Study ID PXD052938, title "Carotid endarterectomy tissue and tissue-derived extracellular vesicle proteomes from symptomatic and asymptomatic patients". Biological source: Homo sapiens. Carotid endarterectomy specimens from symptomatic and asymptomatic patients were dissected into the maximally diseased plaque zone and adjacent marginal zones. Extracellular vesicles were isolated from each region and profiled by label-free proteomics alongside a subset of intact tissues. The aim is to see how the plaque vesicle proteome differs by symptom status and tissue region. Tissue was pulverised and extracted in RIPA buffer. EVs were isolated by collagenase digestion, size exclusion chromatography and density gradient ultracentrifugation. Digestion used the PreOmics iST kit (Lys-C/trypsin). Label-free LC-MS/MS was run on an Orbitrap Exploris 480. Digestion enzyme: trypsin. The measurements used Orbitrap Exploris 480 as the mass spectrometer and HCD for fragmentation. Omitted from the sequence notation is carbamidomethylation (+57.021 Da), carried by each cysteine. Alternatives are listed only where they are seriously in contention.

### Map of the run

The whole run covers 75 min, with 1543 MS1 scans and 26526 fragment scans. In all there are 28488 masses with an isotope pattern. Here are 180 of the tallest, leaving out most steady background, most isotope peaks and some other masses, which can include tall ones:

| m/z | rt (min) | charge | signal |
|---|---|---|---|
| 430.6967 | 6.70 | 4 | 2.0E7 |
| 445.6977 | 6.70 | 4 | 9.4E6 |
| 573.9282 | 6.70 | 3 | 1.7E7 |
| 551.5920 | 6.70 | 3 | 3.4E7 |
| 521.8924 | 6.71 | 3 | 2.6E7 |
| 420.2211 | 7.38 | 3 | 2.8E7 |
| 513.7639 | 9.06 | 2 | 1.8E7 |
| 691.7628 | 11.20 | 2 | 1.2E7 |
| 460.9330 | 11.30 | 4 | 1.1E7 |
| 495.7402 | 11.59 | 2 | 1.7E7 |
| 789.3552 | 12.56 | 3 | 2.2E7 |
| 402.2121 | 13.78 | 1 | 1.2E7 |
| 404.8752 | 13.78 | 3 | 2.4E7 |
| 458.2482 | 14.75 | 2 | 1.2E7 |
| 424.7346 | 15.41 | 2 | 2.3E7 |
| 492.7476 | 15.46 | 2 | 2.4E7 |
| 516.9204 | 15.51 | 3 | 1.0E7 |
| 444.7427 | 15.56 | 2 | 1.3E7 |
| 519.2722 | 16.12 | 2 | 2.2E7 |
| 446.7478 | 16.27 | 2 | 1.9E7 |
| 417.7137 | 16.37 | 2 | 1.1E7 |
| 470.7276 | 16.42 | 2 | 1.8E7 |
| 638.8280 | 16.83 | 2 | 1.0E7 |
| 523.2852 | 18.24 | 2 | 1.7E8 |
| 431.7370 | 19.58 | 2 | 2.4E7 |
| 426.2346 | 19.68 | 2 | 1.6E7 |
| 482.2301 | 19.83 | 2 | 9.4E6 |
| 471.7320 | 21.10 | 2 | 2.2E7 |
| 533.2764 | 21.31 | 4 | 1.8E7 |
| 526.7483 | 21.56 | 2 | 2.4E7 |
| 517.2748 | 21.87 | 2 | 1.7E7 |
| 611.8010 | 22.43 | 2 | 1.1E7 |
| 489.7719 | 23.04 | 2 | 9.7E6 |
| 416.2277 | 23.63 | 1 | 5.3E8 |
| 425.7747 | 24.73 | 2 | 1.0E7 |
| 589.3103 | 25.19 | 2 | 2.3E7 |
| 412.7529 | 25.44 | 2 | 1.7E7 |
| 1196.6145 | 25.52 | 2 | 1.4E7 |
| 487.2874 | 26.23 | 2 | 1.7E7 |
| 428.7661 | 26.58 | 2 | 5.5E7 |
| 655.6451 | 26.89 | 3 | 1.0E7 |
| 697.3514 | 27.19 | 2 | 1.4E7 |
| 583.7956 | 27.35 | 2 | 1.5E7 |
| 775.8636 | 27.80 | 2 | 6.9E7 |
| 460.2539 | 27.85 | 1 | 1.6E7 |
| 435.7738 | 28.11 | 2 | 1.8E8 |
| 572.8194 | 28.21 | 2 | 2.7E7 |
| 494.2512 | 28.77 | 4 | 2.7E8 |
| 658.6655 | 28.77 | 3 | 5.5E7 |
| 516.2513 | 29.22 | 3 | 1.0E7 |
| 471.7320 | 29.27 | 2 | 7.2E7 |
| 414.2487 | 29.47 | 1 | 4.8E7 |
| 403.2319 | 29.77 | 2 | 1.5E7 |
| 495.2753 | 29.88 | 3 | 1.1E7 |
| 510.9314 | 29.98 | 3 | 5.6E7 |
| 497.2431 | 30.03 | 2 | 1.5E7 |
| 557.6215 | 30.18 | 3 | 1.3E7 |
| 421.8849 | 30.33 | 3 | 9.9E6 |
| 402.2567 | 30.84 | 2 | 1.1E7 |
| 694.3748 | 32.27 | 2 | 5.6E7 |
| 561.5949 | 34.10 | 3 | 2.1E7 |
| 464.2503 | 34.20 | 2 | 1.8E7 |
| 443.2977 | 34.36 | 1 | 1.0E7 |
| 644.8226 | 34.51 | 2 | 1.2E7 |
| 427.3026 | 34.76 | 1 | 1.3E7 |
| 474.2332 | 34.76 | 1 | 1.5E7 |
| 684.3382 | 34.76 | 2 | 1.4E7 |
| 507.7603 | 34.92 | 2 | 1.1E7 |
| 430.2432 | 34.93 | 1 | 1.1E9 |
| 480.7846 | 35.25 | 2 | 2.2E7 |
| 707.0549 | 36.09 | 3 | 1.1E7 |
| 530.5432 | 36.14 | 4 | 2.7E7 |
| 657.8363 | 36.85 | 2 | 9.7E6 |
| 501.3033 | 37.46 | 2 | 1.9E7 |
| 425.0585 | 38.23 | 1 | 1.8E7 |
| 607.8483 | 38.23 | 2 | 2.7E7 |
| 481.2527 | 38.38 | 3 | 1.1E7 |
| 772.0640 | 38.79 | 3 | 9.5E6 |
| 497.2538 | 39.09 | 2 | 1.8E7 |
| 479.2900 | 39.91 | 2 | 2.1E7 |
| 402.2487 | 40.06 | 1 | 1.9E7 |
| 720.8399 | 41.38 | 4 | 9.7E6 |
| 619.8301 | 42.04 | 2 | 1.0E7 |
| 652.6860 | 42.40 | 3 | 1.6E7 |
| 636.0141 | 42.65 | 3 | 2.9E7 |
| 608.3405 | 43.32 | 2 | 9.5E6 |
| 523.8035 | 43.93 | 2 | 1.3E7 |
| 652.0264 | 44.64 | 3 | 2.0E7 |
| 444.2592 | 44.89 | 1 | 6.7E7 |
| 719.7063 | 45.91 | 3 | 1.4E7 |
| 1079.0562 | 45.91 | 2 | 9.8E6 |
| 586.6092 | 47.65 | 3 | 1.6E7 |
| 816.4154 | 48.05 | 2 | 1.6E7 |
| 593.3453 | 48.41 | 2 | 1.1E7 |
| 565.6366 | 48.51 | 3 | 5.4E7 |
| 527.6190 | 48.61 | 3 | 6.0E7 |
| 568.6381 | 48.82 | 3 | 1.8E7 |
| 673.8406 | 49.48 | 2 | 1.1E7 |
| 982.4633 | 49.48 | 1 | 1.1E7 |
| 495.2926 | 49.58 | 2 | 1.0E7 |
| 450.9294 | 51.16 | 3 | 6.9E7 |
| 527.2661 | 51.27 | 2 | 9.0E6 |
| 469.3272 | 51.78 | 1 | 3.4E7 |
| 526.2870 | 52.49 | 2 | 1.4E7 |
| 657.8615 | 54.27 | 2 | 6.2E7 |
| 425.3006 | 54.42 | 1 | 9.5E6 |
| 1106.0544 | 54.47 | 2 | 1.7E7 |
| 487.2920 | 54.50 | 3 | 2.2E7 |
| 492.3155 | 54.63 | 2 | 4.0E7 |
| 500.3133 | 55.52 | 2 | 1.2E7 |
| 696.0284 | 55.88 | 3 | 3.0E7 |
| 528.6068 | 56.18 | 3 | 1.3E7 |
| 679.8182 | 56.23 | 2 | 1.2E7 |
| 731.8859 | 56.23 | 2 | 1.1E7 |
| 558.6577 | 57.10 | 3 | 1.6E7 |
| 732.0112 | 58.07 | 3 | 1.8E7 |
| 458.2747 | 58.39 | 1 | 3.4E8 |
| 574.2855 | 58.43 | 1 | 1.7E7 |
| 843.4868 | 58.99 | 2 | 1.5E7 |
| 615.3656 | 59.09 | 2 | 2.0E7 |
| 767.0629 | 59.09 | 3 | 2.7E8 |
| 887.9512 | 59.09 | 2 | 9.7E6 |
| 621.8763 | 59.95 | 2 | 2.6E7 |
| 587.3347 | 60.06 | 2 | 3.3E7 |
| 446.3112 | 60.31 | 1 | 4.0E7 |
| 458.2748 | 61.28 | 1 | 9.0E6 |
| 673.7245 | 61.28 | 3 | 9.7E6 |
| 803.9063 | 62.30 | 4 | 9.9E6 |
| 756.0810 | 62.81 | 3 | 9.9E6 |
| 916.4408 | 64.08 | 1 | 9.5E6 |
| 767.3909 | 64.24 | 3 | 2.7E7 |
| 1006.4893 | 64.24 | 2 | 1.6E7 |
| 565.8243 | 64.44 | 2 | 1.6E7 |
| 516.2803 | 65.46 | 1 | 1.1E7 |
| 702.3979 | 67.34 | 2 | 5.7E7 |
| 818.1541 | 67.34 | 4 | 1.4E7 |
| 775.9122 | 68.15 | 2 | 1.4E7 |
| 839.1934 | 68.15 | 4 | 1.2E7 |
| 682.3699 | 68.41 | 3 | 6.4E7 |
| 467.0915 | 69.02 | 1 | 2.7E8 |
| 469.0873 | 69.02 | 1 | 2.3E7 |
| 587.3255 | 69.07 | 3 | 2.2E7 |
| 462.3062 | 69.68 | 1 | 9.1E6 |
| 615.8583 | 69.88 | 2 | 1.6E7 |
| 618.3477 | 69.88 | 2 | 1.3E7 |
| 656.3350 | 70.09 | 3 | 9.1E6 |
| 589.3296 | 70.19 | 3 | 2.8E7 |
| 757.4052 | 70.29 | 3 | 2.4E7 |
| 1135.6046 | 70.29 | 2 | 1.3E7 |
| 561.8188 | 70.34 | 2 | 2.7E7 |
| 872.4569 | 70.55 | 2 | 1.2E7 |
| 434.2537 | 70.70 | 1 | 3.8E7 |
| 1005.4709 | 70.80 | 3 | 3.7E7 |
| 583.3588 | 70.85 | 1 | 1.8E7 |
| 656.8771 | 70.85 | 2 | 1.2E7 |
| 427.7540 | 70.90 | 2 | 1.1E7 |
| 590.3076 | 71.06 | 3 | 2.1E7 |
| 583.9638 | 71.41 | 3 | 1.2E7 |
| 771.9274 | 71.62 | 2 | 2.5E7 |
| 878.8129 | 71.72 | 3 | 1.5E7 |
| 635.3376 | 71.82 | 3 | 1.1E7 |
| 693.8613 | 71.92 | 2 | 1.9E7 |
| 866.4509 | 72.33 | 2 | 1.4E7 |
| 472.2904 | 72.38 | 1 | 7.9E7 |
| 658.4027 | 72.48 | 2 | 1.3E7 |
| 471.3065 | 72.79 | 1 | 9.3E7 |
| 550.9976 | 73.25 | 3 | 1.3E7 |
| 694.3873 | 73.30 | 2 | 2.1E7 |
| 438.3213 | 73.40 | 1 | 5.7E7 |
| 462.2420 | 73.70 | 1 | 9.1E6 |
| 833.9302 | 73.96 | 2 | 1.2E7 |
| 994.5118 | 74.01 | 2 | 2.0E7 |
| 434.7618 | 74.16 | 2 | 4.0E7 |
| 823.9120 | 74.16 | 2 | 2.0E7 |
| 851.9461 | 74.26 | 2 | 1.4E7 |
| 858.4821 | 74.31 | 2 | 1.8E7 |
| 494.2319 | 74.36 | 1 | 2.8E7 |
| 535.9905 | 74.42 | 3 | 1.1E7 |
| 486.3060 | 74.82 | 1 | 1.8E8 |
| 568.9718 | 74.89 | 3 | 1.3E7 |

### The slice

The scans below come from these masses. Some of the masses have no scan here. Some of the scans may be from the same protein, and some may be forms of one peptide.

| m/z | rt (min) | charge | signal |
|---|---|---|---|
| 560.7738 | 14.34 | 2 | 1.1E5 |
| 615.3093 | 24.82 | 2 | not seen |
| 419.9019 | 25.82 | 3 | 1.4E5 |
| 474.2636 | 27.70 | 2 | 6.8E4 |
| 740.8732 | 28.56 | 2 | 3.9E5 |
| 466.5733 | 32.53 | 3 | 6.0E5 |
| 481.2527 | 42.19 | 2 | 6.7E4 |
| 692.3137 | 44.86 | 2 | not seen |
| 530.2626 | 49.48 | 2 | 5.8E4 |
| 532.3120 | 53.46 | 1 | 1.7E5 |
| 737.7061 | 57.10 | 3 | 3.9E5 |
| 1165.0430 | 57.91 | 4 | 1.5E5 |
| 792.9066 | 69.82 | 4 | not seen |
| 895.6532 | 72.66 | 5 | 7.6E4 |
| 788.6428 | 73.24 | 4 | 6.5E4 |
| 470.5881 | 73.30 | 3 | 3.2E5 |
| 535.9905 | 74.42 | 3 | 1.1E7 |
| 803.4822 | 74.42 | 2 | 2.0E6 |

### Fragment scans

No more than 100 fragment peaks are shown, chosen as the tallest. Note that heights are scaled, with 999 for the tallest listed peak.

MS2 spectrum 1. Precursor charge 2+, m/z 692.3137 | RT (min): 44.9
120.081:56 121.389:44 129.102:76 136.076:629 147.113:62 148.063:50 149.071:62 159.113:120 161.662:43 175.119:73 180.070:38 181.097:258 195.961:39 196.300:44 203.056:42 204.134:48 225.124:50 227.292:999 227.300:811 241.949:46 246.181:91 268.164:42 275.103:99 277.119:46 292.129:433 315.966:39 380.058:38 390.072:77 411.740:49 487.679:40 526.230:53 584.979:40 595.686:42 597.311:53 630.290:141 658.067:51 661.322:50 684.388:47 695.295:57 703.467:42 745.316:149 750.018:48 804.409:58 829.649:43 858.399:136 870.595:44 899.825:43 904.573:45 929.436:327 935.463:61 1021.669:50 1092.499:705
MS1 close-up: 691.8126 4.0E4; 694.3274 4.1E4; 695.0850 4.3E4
Fragment annotation:
175.119	y1 +R
630.290	y4 +EYY
745.316	y5 +D
858.399	y6 +I
929.436	y7 +A
1092.499	y8 +Y
292.129	b2 +YQ
526.230	b4 +YA
275.103	b2-NH3
136.076	imm(Y)
Putative peptide: YQYAIDEYYR, very strong

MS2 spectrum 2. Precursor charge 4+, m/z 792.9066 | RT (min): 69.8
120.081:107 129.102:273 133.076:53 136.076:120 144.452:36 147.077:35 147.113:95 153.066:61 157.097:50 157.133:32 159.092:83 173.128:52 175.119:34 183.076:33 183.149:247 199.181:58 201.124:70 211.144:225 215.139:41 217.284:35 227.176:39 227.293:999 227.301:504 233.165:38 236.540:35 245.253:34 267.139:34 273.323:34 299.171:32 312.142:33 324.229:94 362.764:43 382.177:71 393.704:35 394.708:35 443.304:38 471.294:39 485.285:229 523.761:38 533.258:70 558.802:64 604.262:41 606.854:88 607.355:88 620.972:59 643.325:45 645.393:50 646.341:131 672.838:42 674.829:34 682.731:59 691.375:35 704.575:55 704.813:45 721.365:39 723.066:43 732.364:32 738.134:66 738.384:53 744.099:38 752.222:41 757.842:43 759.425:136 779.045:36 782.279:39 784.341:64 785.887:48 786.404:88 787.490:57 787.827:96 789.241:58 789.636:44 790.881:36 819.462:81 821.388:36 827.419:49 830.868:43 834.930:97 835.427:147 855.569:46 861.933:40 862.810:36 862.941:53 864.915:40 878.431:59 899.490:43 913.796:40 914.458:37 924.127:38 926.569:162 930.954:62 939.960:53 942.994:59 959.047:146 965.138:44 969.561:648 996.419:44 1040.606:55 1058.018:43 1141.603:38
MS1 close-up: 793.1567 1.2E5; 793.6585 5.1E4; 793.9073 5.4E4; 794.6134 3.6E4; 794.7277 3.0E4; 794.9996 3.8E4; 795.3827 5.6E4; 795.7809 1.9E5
Fragment annotation:
147.113	y1 +K
533.258	y4 +QEE
646.341	y5 +L
759.425	y6 +I
969.561	y8 +PL
485.285	y8^2
558.802	y9^2 +M[Oxidation]
786.404	y14^2
834.930	y15^2 +P
157.097	b2 +GV
129.102	a2
324.229	internal-PII
471.294	internal-PIIF
120.081	imm(F)
835.427	y15^2 M+1
Putative peptide: GVPIIFADELDDSKPPPSSSM[Oxidation]PLILQEEK, strong

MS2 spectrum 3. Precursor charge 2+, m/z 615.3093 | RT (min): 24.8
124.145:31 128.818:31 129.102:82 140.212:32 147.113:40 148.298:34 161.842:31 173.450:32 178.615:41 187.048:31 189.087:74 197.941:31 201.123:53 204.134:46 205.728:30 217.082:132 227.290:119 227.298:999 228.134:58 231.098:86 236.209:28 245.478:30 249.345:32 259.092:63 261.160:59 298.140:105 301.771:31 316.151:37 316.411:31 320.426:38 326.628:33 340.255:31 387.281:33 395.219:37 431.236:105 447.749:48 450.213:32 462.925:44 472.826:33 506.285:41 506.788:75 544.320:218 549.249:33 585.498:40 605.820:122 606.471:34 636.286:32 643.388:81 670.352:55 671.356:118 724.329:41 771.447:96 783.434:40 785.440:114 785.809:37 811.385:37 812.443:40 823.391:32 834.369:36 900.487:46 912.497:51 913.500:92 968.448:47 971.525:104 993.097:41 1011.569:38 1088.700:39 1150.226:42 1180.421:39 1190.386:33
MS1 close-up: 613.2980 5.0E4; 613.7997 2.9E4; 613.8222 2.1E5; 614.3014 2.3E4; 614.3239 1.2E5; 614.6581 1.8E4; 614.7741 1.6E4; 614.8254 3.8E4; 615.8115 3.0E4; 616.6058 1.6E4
Fragment annotation:
431.236	y4
544.320	y5 +L
643.388	y6 +V
771.447	y7 +Q
900.487	y8 +E
971.525	y9 +A
259.092	b2 +EE
231.098	a2
Putative peptide: EEAEQVLGQAR, very strong

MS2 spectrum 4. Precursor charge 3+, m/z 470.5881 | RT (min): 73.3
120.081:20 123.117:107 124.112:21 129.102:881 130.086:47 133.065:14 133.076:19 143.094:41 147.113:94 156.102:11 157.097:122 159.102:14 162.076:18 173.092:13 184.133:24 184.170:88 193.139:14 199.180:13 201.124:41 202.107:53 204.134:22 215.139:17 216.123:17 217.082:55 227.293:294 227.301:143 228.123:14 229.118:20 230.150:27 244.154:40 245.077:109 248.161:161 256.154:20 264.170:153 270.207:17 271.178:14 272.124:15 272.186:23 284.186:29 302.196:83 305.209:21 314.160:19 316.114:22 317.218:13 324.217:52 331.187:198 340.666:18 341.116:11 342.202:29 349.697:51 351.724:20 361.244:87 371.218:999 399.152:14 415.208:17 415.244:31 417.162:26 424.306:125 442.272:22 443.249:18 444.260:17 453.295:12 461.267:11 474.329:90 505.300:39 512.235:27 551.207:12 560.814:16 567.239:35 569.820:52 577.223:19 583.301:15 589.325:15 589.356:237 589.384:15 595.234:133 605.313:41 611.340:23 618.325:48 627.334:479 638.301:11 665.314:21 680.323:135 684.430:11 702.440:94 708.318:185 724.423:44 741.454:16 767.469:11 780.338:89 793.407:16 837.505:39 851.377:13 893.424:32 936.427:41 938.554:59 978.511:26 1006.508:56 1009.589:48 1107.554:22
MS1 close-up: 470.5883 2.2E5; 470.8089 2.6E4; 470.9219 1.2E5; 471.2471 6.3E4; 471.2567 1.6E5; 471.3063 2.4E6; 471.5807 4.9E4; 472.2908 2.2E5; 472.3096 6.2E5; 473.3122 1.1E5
Fragment annotation: -
Putative peptide: no peptide assigned

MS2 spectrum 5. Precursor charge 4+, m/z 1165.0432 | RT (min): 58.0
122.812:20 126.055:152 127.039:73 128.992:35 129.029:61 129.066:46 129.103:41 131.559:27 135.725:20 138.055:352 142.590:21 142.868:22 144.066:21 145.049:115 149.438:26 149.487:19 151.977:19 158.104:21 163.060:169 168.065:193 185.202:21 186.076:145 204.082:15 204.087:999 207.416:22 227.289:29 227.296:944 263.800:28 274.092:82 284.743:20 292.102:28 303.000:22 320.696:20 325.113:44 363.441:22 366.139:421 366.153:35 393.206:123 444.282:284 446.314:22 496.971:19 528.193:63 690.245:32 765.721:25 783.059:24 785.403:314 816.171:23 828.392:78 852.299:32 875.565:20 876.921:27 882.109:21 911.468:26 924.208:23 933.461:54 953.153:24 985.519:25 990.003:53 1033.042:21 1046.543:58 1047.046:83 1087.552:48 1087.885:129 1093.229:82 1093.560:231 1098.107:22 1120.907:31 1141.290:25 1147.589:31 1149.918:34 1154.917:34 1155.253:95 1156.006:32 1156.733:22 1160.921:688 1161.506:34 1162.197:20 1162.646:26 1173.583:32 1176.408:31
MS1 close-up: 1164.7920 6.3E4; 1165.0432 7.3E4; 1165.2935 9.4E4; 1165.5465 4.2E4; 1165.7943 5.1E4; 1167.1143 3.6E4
Fragment annotation:
444.282	y4
785.403	y7 +PED
393.206	y7^2
985.519	y9 +SI
1173.583	b10
828.392	b15^2
876.921	b16^2 +P
933.461	b17^2 +I
990.003	b18^2 +L
1046.543	b19^2 +L
129.103	y1-H2O
138.055	ox HexNAc fragment
144.066	ox HexNAc fragment
168.065	ox HexNAc-2H2O
186.076	ox HexNAc-H2O
204.087	ox HexNAc
366.139	ox HexHexNAc
528.193	ox Hex2HexNAc
1093.229	Y0^3
1160.921	Y1^3
1047.046	b19^2 M+1
1093.560	Y0^3 M+1
Putative peptide: IEFDERGNVISSHGNPILLNSSIPEDPSIK plus an N-glycan near 1378 Da; its composition is open, taking the precursor as the M+1 isotope peak, strong

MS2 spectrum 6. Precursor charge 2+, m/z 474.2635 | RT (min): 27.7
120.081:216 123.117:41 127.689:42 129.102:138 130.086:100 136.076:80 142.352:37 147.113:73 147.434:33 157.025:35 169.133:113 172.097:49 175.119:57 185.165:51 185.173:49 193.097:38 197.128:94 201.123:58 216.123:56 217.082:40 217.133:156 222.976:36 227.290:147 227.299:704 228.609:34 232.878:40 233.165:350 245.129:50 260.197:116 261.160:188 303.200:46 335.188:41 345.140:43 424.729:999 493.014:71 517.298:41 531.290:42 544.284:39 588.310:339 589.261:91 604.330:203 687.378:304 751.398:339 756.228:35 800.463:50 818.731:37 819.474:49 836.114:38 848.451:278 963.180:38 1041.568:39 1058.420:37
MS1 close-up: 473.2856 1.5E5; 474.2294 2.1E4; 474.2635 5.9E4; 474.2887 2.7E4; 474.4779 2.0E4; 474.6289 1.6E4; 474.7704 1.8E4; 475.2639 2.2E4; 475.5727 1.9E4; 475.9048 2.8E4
Fragment annotation:
147.113	y1 +K
260.197	y2 +I
517.298	y4 +QE
604.330	y5 +S
751.398	y6 +F
848.451	y7 +P
424.729	y7^2
197.128	b2 +VP
129.102	y1-H2O
130.086	y1-NH3
169.133	a2
217.133	internal-PF-CO
245.129	internal-PF
345.140	internal-SQE
589.261	internal-PFSQE
120.081	imm(F)
Putative peptide: VPFSQEIK, very strong

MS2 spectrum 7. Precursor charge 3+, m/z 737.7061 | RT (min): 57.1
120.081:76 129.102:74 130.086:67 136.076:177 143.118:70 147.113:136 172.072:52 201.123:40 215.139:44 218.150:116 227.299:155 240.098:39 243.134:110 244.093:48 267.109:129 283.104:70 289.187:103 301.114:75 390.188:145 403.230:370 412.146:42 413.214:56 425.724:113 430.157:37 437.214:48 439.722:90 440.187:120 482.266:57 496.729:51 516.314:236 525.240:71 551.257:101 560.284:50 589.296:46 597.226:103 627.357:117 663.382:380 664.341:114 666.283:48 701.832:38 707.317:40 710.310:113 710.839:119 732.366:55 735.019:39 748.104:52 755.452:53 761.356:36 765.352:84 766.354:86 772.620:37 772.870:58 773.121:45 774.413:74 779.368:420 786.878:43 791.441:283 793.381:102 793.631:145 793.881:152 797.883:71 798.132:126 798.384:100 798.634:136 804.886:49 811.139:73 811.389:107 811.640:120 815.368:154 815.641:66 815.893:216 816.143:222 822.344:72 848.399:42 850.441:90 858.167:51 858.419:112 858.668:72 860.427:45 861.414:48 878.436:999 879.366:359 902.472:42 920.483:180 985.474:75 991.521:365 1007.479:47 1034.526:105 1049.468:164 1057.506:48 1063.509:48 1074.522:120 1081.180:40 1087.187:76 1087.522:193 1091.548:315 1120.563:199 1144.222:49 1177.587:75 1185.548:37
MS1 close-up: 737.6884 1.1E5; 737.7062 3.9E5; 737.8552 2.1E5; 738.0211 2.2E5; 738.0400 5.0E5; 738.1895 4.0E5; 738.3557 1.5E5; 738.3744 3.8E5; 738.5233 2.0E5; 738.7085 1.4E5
Fragment annotation:
147.113	y1 +K
218.150	y2 +A
289.187	y3 +A
403.230	y4 +N
516.314	y5 +I
663.382	y6 +F
791.441	y7 +Q
920.483	y8 +E
1034.526	y9 +N
1091.548	y10 +G
437.214	b4
551.257	b5 +N
664.341	b6 +I
779.368	b7 +D
390.188	b7^2
878.436	b8 +V
439.722	b8^2
991.521	b9 +L
1120.563	b10 +E
1177.587	b11 +G
589.296	b11^2
710.839	b13^2 +NE
848.399	b15^2 +QF
129.102	y1-H2O
130.086	y1-NH3
201.123	y2-NH3
774.413	y7-NH3
902.472	y8-H2O
1074.522	y10-NH3
761.356	b7-H2O
860.427	b8-H2O
861.414	b8-NH3
701.832	b13-H2O^2
766.354	b14-NH3^2
143.118	a2
850.441	a8
172.072	internal-GN
215.139	internal-LE-CO
243.134	internal-LE
244.093	internal-NE
267.109	internal-EH
283.104	internal-EGN-H2O
301.114	internal-EGN
430.157	internal-EGNE
120.081	imm(F)
Putative peptide: LGEHNIDVLEGNEQFINAAK, very strong

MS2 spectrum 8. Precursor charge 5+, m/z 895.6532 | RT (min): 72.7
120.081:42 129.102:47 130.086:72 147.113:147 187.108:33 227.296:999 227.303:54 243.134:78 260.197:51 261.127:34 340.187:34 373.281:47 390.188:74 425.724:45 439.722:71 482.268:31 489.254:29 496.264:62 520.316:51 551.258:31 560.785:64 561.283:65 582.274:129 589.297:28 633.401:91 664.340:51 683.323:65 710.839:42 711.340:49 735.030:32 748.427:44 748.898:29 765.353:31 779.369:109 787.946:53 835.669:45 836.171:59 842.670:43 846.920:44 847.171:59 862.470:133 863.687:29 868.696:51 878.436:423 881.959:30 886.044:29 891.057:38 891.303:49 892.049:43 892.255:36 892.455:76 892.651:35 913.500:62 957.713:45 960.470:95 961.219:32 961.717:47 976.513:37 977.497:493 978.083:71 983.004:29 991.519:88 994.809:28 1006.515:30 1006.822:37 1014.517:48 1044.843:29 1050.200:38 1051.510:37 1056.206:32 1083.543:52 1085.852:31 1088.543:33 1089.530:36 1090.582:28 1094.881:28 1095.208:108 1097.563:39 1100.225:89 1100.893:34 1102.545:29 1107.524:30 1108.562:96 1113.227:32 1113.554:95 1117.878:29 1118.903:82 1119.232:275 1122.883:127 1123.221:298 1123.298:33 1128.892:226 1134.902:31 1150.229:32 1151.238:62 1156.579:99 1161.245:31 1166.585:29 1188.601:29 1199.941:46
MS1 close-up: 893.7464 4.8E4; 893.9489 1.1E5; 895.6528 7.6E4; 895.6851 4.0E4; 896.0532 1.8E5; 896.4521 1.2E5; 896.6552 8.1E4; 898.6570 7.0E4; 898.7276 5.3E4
Fragment annotation:
147.113	y1 +K
260.197	y2 +I
373.281	y3 +L
520.316	y4 +M[Oxidation]
633.401	y5 +I
748.427	y6 +D
862.470	y7 +N
977.497	y8 +D
489.254	y8^2
1090.582	y9 +L
1118.903	y30^3
551.258	b5
664.340	b6 +I
779.369	b7 +D
390.188	b7^2
878.436	b8 +V
439.722	b8^2
991.519	b9 +L
496.264	b9^2
560.785	b10^2 +E
589.297	b11^2 +G
710.839	b13^2 +NE
1088.543	b20^2
1095.208	b30^3
1128.892	b31^3 +T
1166.585	b32^3 +L
129.102	y1-H2O
130.086	y1-NH3
913.500	y8-CH4SO
960.470	y8-NH3
1102.545	b10-H2O
892.049	p-H2O^5
892.255	p-NH3^5
120.081	imm(F)
561.283	b10^2 M+1
711.340	b13^2 M+1
892.455	p-NH3^5 M+1
892.651	p-NH3^5 M+2
1119.232	y30^3 M+1
Putative peptide: LGEHNIDVLEGNEQFIN[Ammonia-loss]AAKIITHPNFNGNTLDNDIM[Oxidation]LIK, very weak; or LGEHNIDVLEGNEQ[Ammonia-loss]FINAAKIITHPNFNGNTLDNDIM[Oxidation]LIK, very weak; or LGEHNIDVLEGNEQFINAAKIITHPN[Ammonia-loss]FNGNTLDNDIM[Oxidation]LIK, very weak; or LGEHNIDVLEGNEQFINAAKIITHPNFN[Ammonia-loss]GNTLDNDIM[Oxidation]LIK, very weak

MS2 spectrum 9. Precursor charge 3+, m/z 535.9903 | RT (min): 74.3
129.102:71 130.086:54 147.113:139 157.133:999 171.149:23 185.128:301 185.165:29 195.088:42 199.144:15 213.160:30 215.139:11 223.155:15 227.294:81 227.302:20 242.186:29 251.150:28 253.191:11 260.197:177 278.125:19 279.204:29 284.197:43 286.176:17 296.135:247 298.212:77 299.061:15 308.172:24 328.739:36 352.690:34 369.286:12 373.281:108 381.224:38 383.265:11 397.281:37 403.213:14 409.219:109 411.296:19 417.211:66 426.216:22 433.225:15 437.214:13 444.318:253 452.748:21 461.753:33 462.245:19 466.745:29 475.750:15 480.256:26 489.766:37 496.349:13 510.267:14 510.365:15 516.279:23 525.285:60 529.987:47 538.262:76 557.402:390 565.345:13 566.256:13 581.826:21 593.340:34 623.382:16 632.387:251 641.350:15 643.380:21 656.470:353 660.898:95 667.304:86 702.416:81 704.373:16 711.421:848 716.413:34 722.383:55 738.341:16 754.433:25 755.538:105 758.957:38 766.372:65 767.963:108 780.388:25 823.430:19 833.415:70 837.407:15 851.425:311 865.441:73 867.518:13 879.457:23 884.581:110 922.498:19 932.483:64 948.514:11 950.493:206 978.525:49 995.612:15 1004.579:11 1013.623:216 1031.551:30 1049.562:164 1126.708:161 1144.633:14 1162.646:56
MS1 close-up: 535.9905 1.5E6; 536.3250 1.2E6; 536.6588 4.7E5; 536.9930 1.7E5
Fragment annotation:
147.113	y1 +K
260.197	y2 +L
373.281	y3 +L
444.318	y4 +A
557.402	y5 +L
279.204	y5^2
656.470	y6 +V
328.739	y6^2
755.538	y7 +V
884.581	y8 +E
1013.623	y9 +E
1126.708	y10 +L
632.387	y11^2 +H
660.898	y12^2 +G
711.421	y13^2 +T
767.963	y14^2 +L
185.128	b2 +AL
286.176	b3 +T
480.256	b5 +GH
593.340	b6 +L
722.383	b7 +E
851.425	b8 +E
426.216	b8^2
950.493	b9 +V
475.750	b9^2
1049.562	b10 +V
525.285	b10^2
1162.646	b11 +L
581.826	b11^2
129.102	y1-H2O
130.086	y1-NH3
242.186	y2-H2O
995.612	y9-H2O
623.382	y11-H2O^2
702.416	y13-H2O^2
758.957	y14-H2O^2
462.245	b5-H2O
704.373	b7-H2O
352.690	b7-H2O^2
833.415	b8-H2O
417.211	b8-H2O^2
932.483	b9-H2O
466.745	b9-H2O^2
1031.551	b10-H2O
516.279	b10-H2O^2
1144.633	b11-H2O
157.133	a2
565.345	a6
823.430	a8
922.498	a9
529.987	p-H2O^3
171.149	internal-VV-CO
185.165	internal-VL-CO
195.088	internal-GH
199.144	internal-VV
213.160	internal-VL
215.139	internal-LT
223.155	internal-HL-CO
251.150	internal-HL
278.125	internal-TGH-H2O
284.197	internal-VLA
296.135	internal-TGH
298.212	internal-LAL
308.172	internal-GHL
383.265	internal-VVLA
397.281	internal-VLAL
409.219	internal-LTGH
411.296	internal-LALL
437.214	internal-GHLE
Putative peptide: ALTGHLEEVVLALLK, very strong

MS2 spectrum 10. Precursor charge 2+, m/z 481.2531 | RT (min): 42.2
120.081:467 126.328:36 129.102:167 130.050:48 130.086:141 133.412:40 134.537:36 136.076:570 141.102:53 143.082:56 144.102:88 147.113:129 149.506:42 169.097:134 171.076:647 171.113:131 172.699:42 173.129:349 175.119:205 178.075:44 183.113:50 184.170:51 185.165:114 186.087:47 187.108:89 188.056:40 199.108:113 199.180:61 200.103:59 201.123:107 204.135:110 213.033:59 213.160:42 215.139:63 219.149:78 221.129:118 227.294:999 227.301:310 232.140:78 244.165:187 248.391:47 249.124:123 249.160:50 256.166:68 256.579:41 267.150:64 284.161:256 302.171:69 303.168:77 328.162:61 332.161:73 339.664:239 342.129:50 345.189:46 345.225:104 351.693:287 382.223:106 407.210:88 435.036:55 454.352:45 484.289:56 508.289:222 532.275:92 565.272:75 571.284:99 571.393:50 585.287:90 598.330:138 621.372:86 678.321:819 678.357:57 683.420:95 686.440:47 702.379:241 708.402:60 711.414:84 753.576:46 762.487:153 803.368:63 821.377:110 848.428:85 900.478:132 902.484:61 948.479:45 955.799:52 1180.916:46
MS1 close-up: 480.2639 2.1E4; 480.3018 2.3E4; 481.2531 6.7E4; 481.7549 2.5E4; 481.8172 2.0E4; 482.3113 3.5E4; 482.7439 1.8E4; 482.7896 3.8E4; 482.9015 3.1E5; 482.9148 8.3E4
Fragment annotation: -
Putative peptide: none found

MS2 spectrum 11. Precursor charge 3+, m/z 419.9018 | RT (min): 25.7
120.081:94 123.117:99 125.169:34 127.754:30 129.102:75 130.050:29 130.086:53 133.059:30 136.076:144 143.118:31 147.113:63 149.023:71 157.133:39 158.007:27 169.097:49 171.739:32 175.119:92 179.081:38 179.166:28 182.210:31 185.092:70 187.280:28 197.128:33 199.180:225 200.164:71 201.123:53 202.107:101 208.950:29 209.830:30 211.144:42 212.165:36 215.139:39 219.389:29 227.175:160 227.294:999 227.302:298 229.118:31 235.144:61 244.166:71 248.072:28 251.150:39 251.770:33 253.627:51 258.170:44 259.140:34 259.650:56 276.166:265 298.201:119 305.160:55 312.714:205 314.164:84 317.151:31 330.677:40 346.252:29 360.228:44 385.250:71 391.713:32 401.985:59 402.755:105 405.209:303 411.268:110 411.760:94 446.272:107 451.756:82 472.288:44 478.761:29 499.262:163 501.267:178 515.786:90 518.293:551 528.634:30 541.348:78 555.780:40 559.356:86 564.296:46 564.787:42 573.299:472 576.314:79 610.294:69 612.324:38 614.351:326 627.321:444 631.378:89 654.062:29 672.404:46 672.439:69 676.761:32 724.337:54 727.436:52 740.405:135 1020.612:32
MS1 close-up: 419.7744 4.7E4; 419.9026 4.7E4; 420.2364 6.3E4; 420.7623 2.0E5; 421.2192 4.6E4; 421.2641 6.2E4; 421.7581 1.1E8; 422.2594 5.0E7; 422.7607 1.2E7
Fragment annotation:
175.119	y1 +R
276.166	y2 +T
405.209	y3 +E
518.293	y4 +L
259.650	y4^2
631.378	y5 +I
499.262	b4
627.321	b5 +Q
314.164	b5^2
740.405	b6 +I
259.140	y2-NH3
501.267	y4-NH3
614.351	y5-NH3
478.761	y8-NH3^2
610.294	b5-NH3
305.160	b5-H2O^2
Putative peptide: QRVDQILETR, very strong

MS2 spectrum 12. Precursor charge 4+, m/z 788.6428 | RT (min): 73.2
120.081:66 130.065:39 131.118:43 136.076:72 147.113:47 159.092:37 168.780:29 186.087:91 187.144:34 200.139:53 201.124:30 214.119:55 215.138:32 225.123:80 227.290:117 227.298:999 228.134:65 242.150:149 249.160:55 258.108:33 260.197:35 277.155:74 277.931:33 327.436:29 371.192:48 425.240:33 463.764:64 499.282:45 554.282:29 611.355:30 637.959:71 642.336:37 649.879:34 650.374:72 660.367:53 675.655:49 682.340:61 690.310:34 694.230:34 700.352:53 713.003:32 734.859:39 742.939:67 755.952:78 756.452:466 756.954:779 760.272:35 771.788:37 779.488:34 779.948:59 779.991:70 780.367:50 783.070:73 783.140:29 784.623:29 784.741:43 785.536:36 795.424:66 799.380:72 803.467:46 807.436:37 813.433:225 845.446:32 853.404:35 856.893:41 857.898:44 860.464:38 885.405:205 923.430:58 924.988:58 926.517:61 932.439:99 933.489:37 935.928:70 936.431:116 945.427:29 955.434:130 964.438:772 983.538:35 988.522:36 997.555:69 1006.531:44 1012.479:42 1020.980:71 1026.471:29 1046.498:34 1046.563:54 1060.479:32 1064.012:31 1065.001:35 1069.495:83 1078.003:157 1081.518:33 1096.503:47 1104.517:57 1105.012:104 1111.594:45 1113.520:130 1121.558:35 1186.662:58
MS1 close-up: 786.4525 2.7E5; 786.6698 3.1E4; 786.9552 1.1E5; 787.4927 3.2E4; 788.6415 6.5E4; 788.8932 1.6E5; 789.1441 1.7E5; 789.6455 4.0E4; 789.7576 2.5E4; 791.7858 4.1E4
Fragment annotation:
147.113	y1 +K
260.197	y2 +L
660.367	y5 +EDR
807.436	y6 +F
1006.531	y8 +QA
1121.558	y9 +D
734.859	y12^2 +M[Oxidation]VT
799.380	y13^2 +E
856.893	y14^2 +D
885.405	y15^2 +G
935.928	y16^2 +T
964.438	y17^2 +G
1020.980	y18^2 +L
1078.003	y19^2 +N
1113.520	y20^2 +A
242.150	b2 +LQ
371.192	b3 +E
700.352	b6 +LES
813.433	b7 +L
926.517	b8 +I
997.555	b9 +A
1111.594	b10 +N
200.139	y3-NH3^2
860.464	y7-H2O
988.522	y8-H2O
853.404	y15-CH4SO^2
932.439	y17-CH4SO^2
955.434	y17-H2O^2
1069.495	y19-NH3^2
1081.518	y20-CH4SO^2
1105.012	y20-NH3^2
225.123	b2-NH3
682.340	b6-H2O
795.424	b7-H2O
120.081	imm(F)
936.431	y16^2 M+1
Putative peptide: LQELESLIANLGTGDEM[Oxidation]VTDQAFEDRLK, very strong

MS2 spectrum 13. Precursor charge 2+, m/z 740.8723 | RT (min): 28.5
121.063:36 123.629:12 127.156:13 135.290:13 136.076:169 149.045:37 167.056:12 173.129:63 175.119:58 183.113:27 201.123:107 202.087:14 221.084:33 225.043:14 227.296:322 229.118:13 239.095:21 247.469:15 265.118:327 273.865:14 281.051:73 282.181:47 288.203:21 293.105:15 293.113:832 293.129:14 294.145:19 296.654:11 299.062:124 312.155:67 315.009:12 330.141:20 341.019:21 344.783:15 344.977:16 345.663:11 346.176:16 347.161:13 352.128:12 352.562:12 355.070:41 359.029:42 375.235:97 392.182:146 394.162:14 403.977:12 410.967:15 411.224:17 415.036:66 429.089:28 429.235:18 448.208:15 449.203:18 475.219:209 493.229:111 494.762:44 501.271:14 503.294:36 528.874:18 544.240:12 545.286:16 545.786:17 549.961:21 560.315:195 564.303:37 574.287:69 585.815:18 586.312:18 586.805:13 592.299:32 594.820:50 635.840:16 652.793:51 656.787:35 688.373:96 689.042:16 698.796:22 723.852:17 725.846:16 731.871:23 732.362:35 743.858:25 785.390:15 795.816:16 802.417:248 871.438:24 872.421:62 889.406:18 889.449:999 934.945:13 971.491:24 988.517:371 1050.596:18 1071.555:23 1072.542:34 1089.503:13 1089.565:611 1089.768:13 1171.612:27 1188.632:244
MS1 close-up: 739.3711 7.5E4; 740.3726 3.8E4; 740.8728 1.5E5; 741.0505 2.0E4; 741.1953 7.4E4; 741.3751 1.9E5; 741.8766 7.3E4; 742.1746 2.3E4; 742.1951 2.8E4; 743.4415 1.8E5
Fragment annotation:
175.119	y1 +R
288.203	y2 +L
375.235	y3 +S
503.294	y4 +Q
560.315	y5 +G
688.373	y6 +Q
802.417	y7 +N
889.449	y8 +S
988.517	y9 +V
494.762	y9^2
1089.565	y10 +T
545.286	y10^2
1188.632	y11 +V
594.820	y11^2
293.113	b2 +YE
392.182	b3 +V
493.229	b4 +T
592.299	b5 +V
785.390	y7-NH3
871.438	y8-H2O
872.421	y8-NH3
971.491	y9-NH3
1071.555	y10-H2O
1072.542	y10-NH3
1171.612	y11-NH3
585.815	y11-H2O^2
586.312	y11-NH3^2
475.219	b4-H2O
574.287	b5-H2O
265.118	a2
564.303	a5
731.871	p-H2O^2
732.362	p-NH3^2
173.129	internal-VT-CO
183.113	internal-VT-H2O
201.123	internal-VT
229.118	internal-EV
330.141	internal-SNQ
429.235	internal-EVTV
136.076	imm(Y)
545.786	y10^2 M+1
Putative peptide: YEVTVSNQGQSLR, very strong

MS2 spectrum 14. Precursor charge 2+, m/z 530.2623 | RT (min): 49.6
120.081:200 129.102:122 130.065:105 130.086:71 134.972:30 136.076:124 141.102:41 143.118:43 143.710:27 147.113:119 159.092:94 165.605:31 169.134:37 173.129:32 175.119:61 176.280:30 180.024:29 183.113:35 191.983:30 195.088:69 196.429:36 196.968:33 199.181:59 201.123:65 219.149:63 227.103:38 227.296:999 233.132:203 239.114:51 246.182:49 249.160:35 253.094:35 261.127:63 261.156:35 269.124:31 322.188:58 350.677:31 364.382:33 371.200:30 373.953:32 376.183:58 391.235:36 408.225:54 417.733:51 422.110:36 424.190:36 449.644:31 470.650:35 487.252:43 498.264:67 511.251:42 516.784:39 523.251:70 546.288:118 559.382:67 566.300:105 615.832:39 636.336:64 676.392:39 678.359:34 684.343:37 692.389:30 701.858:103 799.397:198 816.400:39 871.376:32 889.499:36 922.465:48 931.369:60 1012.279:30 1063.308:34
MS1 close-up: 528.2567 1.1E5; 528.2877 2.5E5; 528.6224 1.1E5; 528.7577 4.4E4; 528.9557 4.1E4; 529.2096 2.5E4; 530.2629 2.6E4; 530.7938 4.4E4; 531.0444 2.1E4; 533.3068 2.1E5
Fragment annotation:
147.113	y1 +K
261.156	y3 +GG
408.225	y4 +F
523.251	y5 +D
636.336	y6 +L
799.397	y7 +Y
261.127	b2 +M[Oxidation]L
424.190	b3 +Y
129.102	y1-H2O
130.086	y1-NH3
233.132	a2
498.264	p-CH4SO^2
120.081	imm(F)
136.076	imm(Y)
Putative peptide: M[Oxidation]LYLDFGGK, very strong

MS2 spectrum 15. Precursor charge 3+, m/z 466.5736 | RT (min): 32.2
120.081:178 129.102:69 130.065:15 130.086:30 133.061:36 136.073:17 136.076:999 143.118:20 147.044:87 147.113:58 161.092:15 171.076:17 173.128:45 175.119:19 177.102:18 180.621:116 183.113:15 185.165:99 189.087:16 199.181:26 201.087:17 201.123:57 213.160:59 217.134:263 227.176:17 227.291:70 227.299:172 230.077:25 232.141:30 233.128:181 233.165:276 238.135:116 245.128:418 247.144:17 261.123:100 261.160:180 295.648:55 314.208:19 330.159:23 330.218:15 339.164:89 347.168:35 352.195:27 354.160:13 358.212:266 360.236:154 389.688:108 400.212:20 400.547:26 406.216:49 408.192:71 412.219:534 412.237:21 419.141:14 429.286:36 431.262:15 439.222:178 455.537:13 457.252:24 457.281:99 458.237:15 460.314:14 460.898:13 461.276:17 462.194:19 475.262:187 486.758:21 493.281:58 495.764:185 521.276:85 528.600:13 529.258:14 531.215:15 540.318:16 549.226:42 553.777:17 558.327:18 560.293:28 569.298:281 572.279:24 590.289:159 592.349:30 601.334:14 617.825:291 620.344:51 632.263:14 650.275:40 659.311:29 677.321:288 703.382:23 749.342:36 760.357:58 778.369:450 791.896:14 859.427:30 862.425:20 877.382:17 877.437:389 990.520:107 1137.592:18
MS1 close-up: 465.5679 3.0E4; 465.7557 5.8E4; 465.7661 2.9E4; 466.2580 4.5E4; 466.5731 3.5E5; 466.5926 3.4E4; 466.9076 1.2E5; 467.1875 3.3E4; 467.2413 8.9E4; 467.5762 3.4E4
Fragment annotation:
147.113	y1 +K
360.236	y3 +GR
180.621	y3^2
475.262	y4 +D
238.135	y4^2
590.289	y5 +D
295.648	y5^2
677.321	y6 +S
339.164	y6^2
778.369	y7 +T
389.688	y7^2
877.437	y8 +V
439.222	y8^2
990.520	y9 +I
495.764	y9^2
1137.592	y10 +F
569.298	y10^2
617.825	y11^2 +P
412.219	y11^3
261.123	b2 +YP
408.192	b3 +F
521.276	b4 +I
620.344	b5 +V
129.102	y1-H2O
130.086	y1-NH3
457.252	y4-H2O
458.237	y4-NH3
572.279	y5-H2O
659.311	y6-H2O
330.159	y6-H2O^2
760.357	y7-H2O
859.427	y8-H2O
486.758	y9-H2O^2
560.293	y10-H2O^2
703.382	b6-H2O
233.128	a2
493.281	a4
592.349	a5
460.898	p-NH3^3
161.092	internal-TS-CO
171.076	internal-TS-H2O
173.128	internal-VT-CO
183.113	internal-VT-H2O
185.165	internal-IV-CO
189.087	internal-TS
201.123	internal-VT
213.160	internal-IV
217.134	internal-PF-CO
233.165	internal-FI-CO
245.128	internal-PF
261.160	internal-FI
314.208	internal-IVT
358.212	internal-PFI
419.141	internal-TSDD
457.281	internal-PFIV
461.276	internal-FIVT
558.327	internal-PFIVT
120.081	imm(F)
136.076	imm(Y)
Putative peptide: YPFIVTSDDGRK, very strong

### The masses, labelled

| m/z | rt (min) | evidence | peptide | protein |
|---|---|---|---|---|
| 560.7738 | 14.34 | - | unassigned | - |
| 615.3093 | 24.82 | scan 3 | EEAEQVLGQAR | DMD |
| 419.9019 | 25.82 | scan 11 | QRVDQILETR | ITGA7 |
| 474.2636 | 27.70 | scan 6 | VPFSQEIK | PI4K2A |
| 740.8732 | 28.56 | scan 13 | YEVTVSNQGQSLR | ITGA7 |
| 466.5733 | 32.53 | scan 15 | YPFIVTSDDGRK | NT5E |
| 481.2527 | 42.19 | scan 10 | unassigned | - |
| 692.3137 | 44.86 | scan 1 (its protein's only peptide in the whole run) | YQYAIDEYYR | FAM177A1 (rests on one peptide) |
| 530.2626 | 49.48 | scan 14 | M[Oxidation]LYLDFGGK | SNTB1 |
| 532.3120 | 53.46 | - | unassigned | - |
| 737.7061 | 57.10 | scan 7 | LGEHNIDVLEGNEQFINAAK | Trypsin (P00761) of Sus scrofa, a contaminant |
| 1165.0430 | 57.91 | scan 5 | IEFDERGNVISSHGNPILLNSSIPEDPSIK, glycosylated (about 1378 Da of glycan, composition uncertain), taking the precursor as the M+1 isotope peak | NT5E |
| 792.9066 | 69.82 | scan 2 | GVPIIFADELDDSKPPPSSSM[Oxidation]PLILQEEK | DAG1 |
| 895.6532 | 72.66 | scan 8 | LGEHNIDVLEGNEQFIN[Ammonia-loss]AAKIITHPNFNGNTLDNDIM[Oxidation]LIK (only a guess) | Trypsin (P00761) of Sus scrofa, a contaminant, if the peptide is right |
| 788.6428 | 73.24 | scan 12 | LQELESLIANLGTGDEM[Oxidation]VTDQAFEDRLK | LAMC1 |
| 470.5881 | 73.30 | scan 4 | unassigned | - |
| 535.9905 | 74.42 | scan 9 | ALTGHLEEVVLALLK | ANXA1 |
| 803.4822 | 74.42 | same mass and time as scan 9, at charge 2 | ALTGHLEEVVLALLK | ANXA1 |

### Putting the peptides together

- Scans 5 and 15: 2 peptides of 5'-nucleotidase (NT5E, P21589). These scans cover residues 263-274 and 292-321 of its 574 residues.
- Scans 11 and 13: 2 peptides of Integrin alpha-7 (ITGA7, Q13683). These scans cover residues 148-157 and 886-898 of its 1181 residues.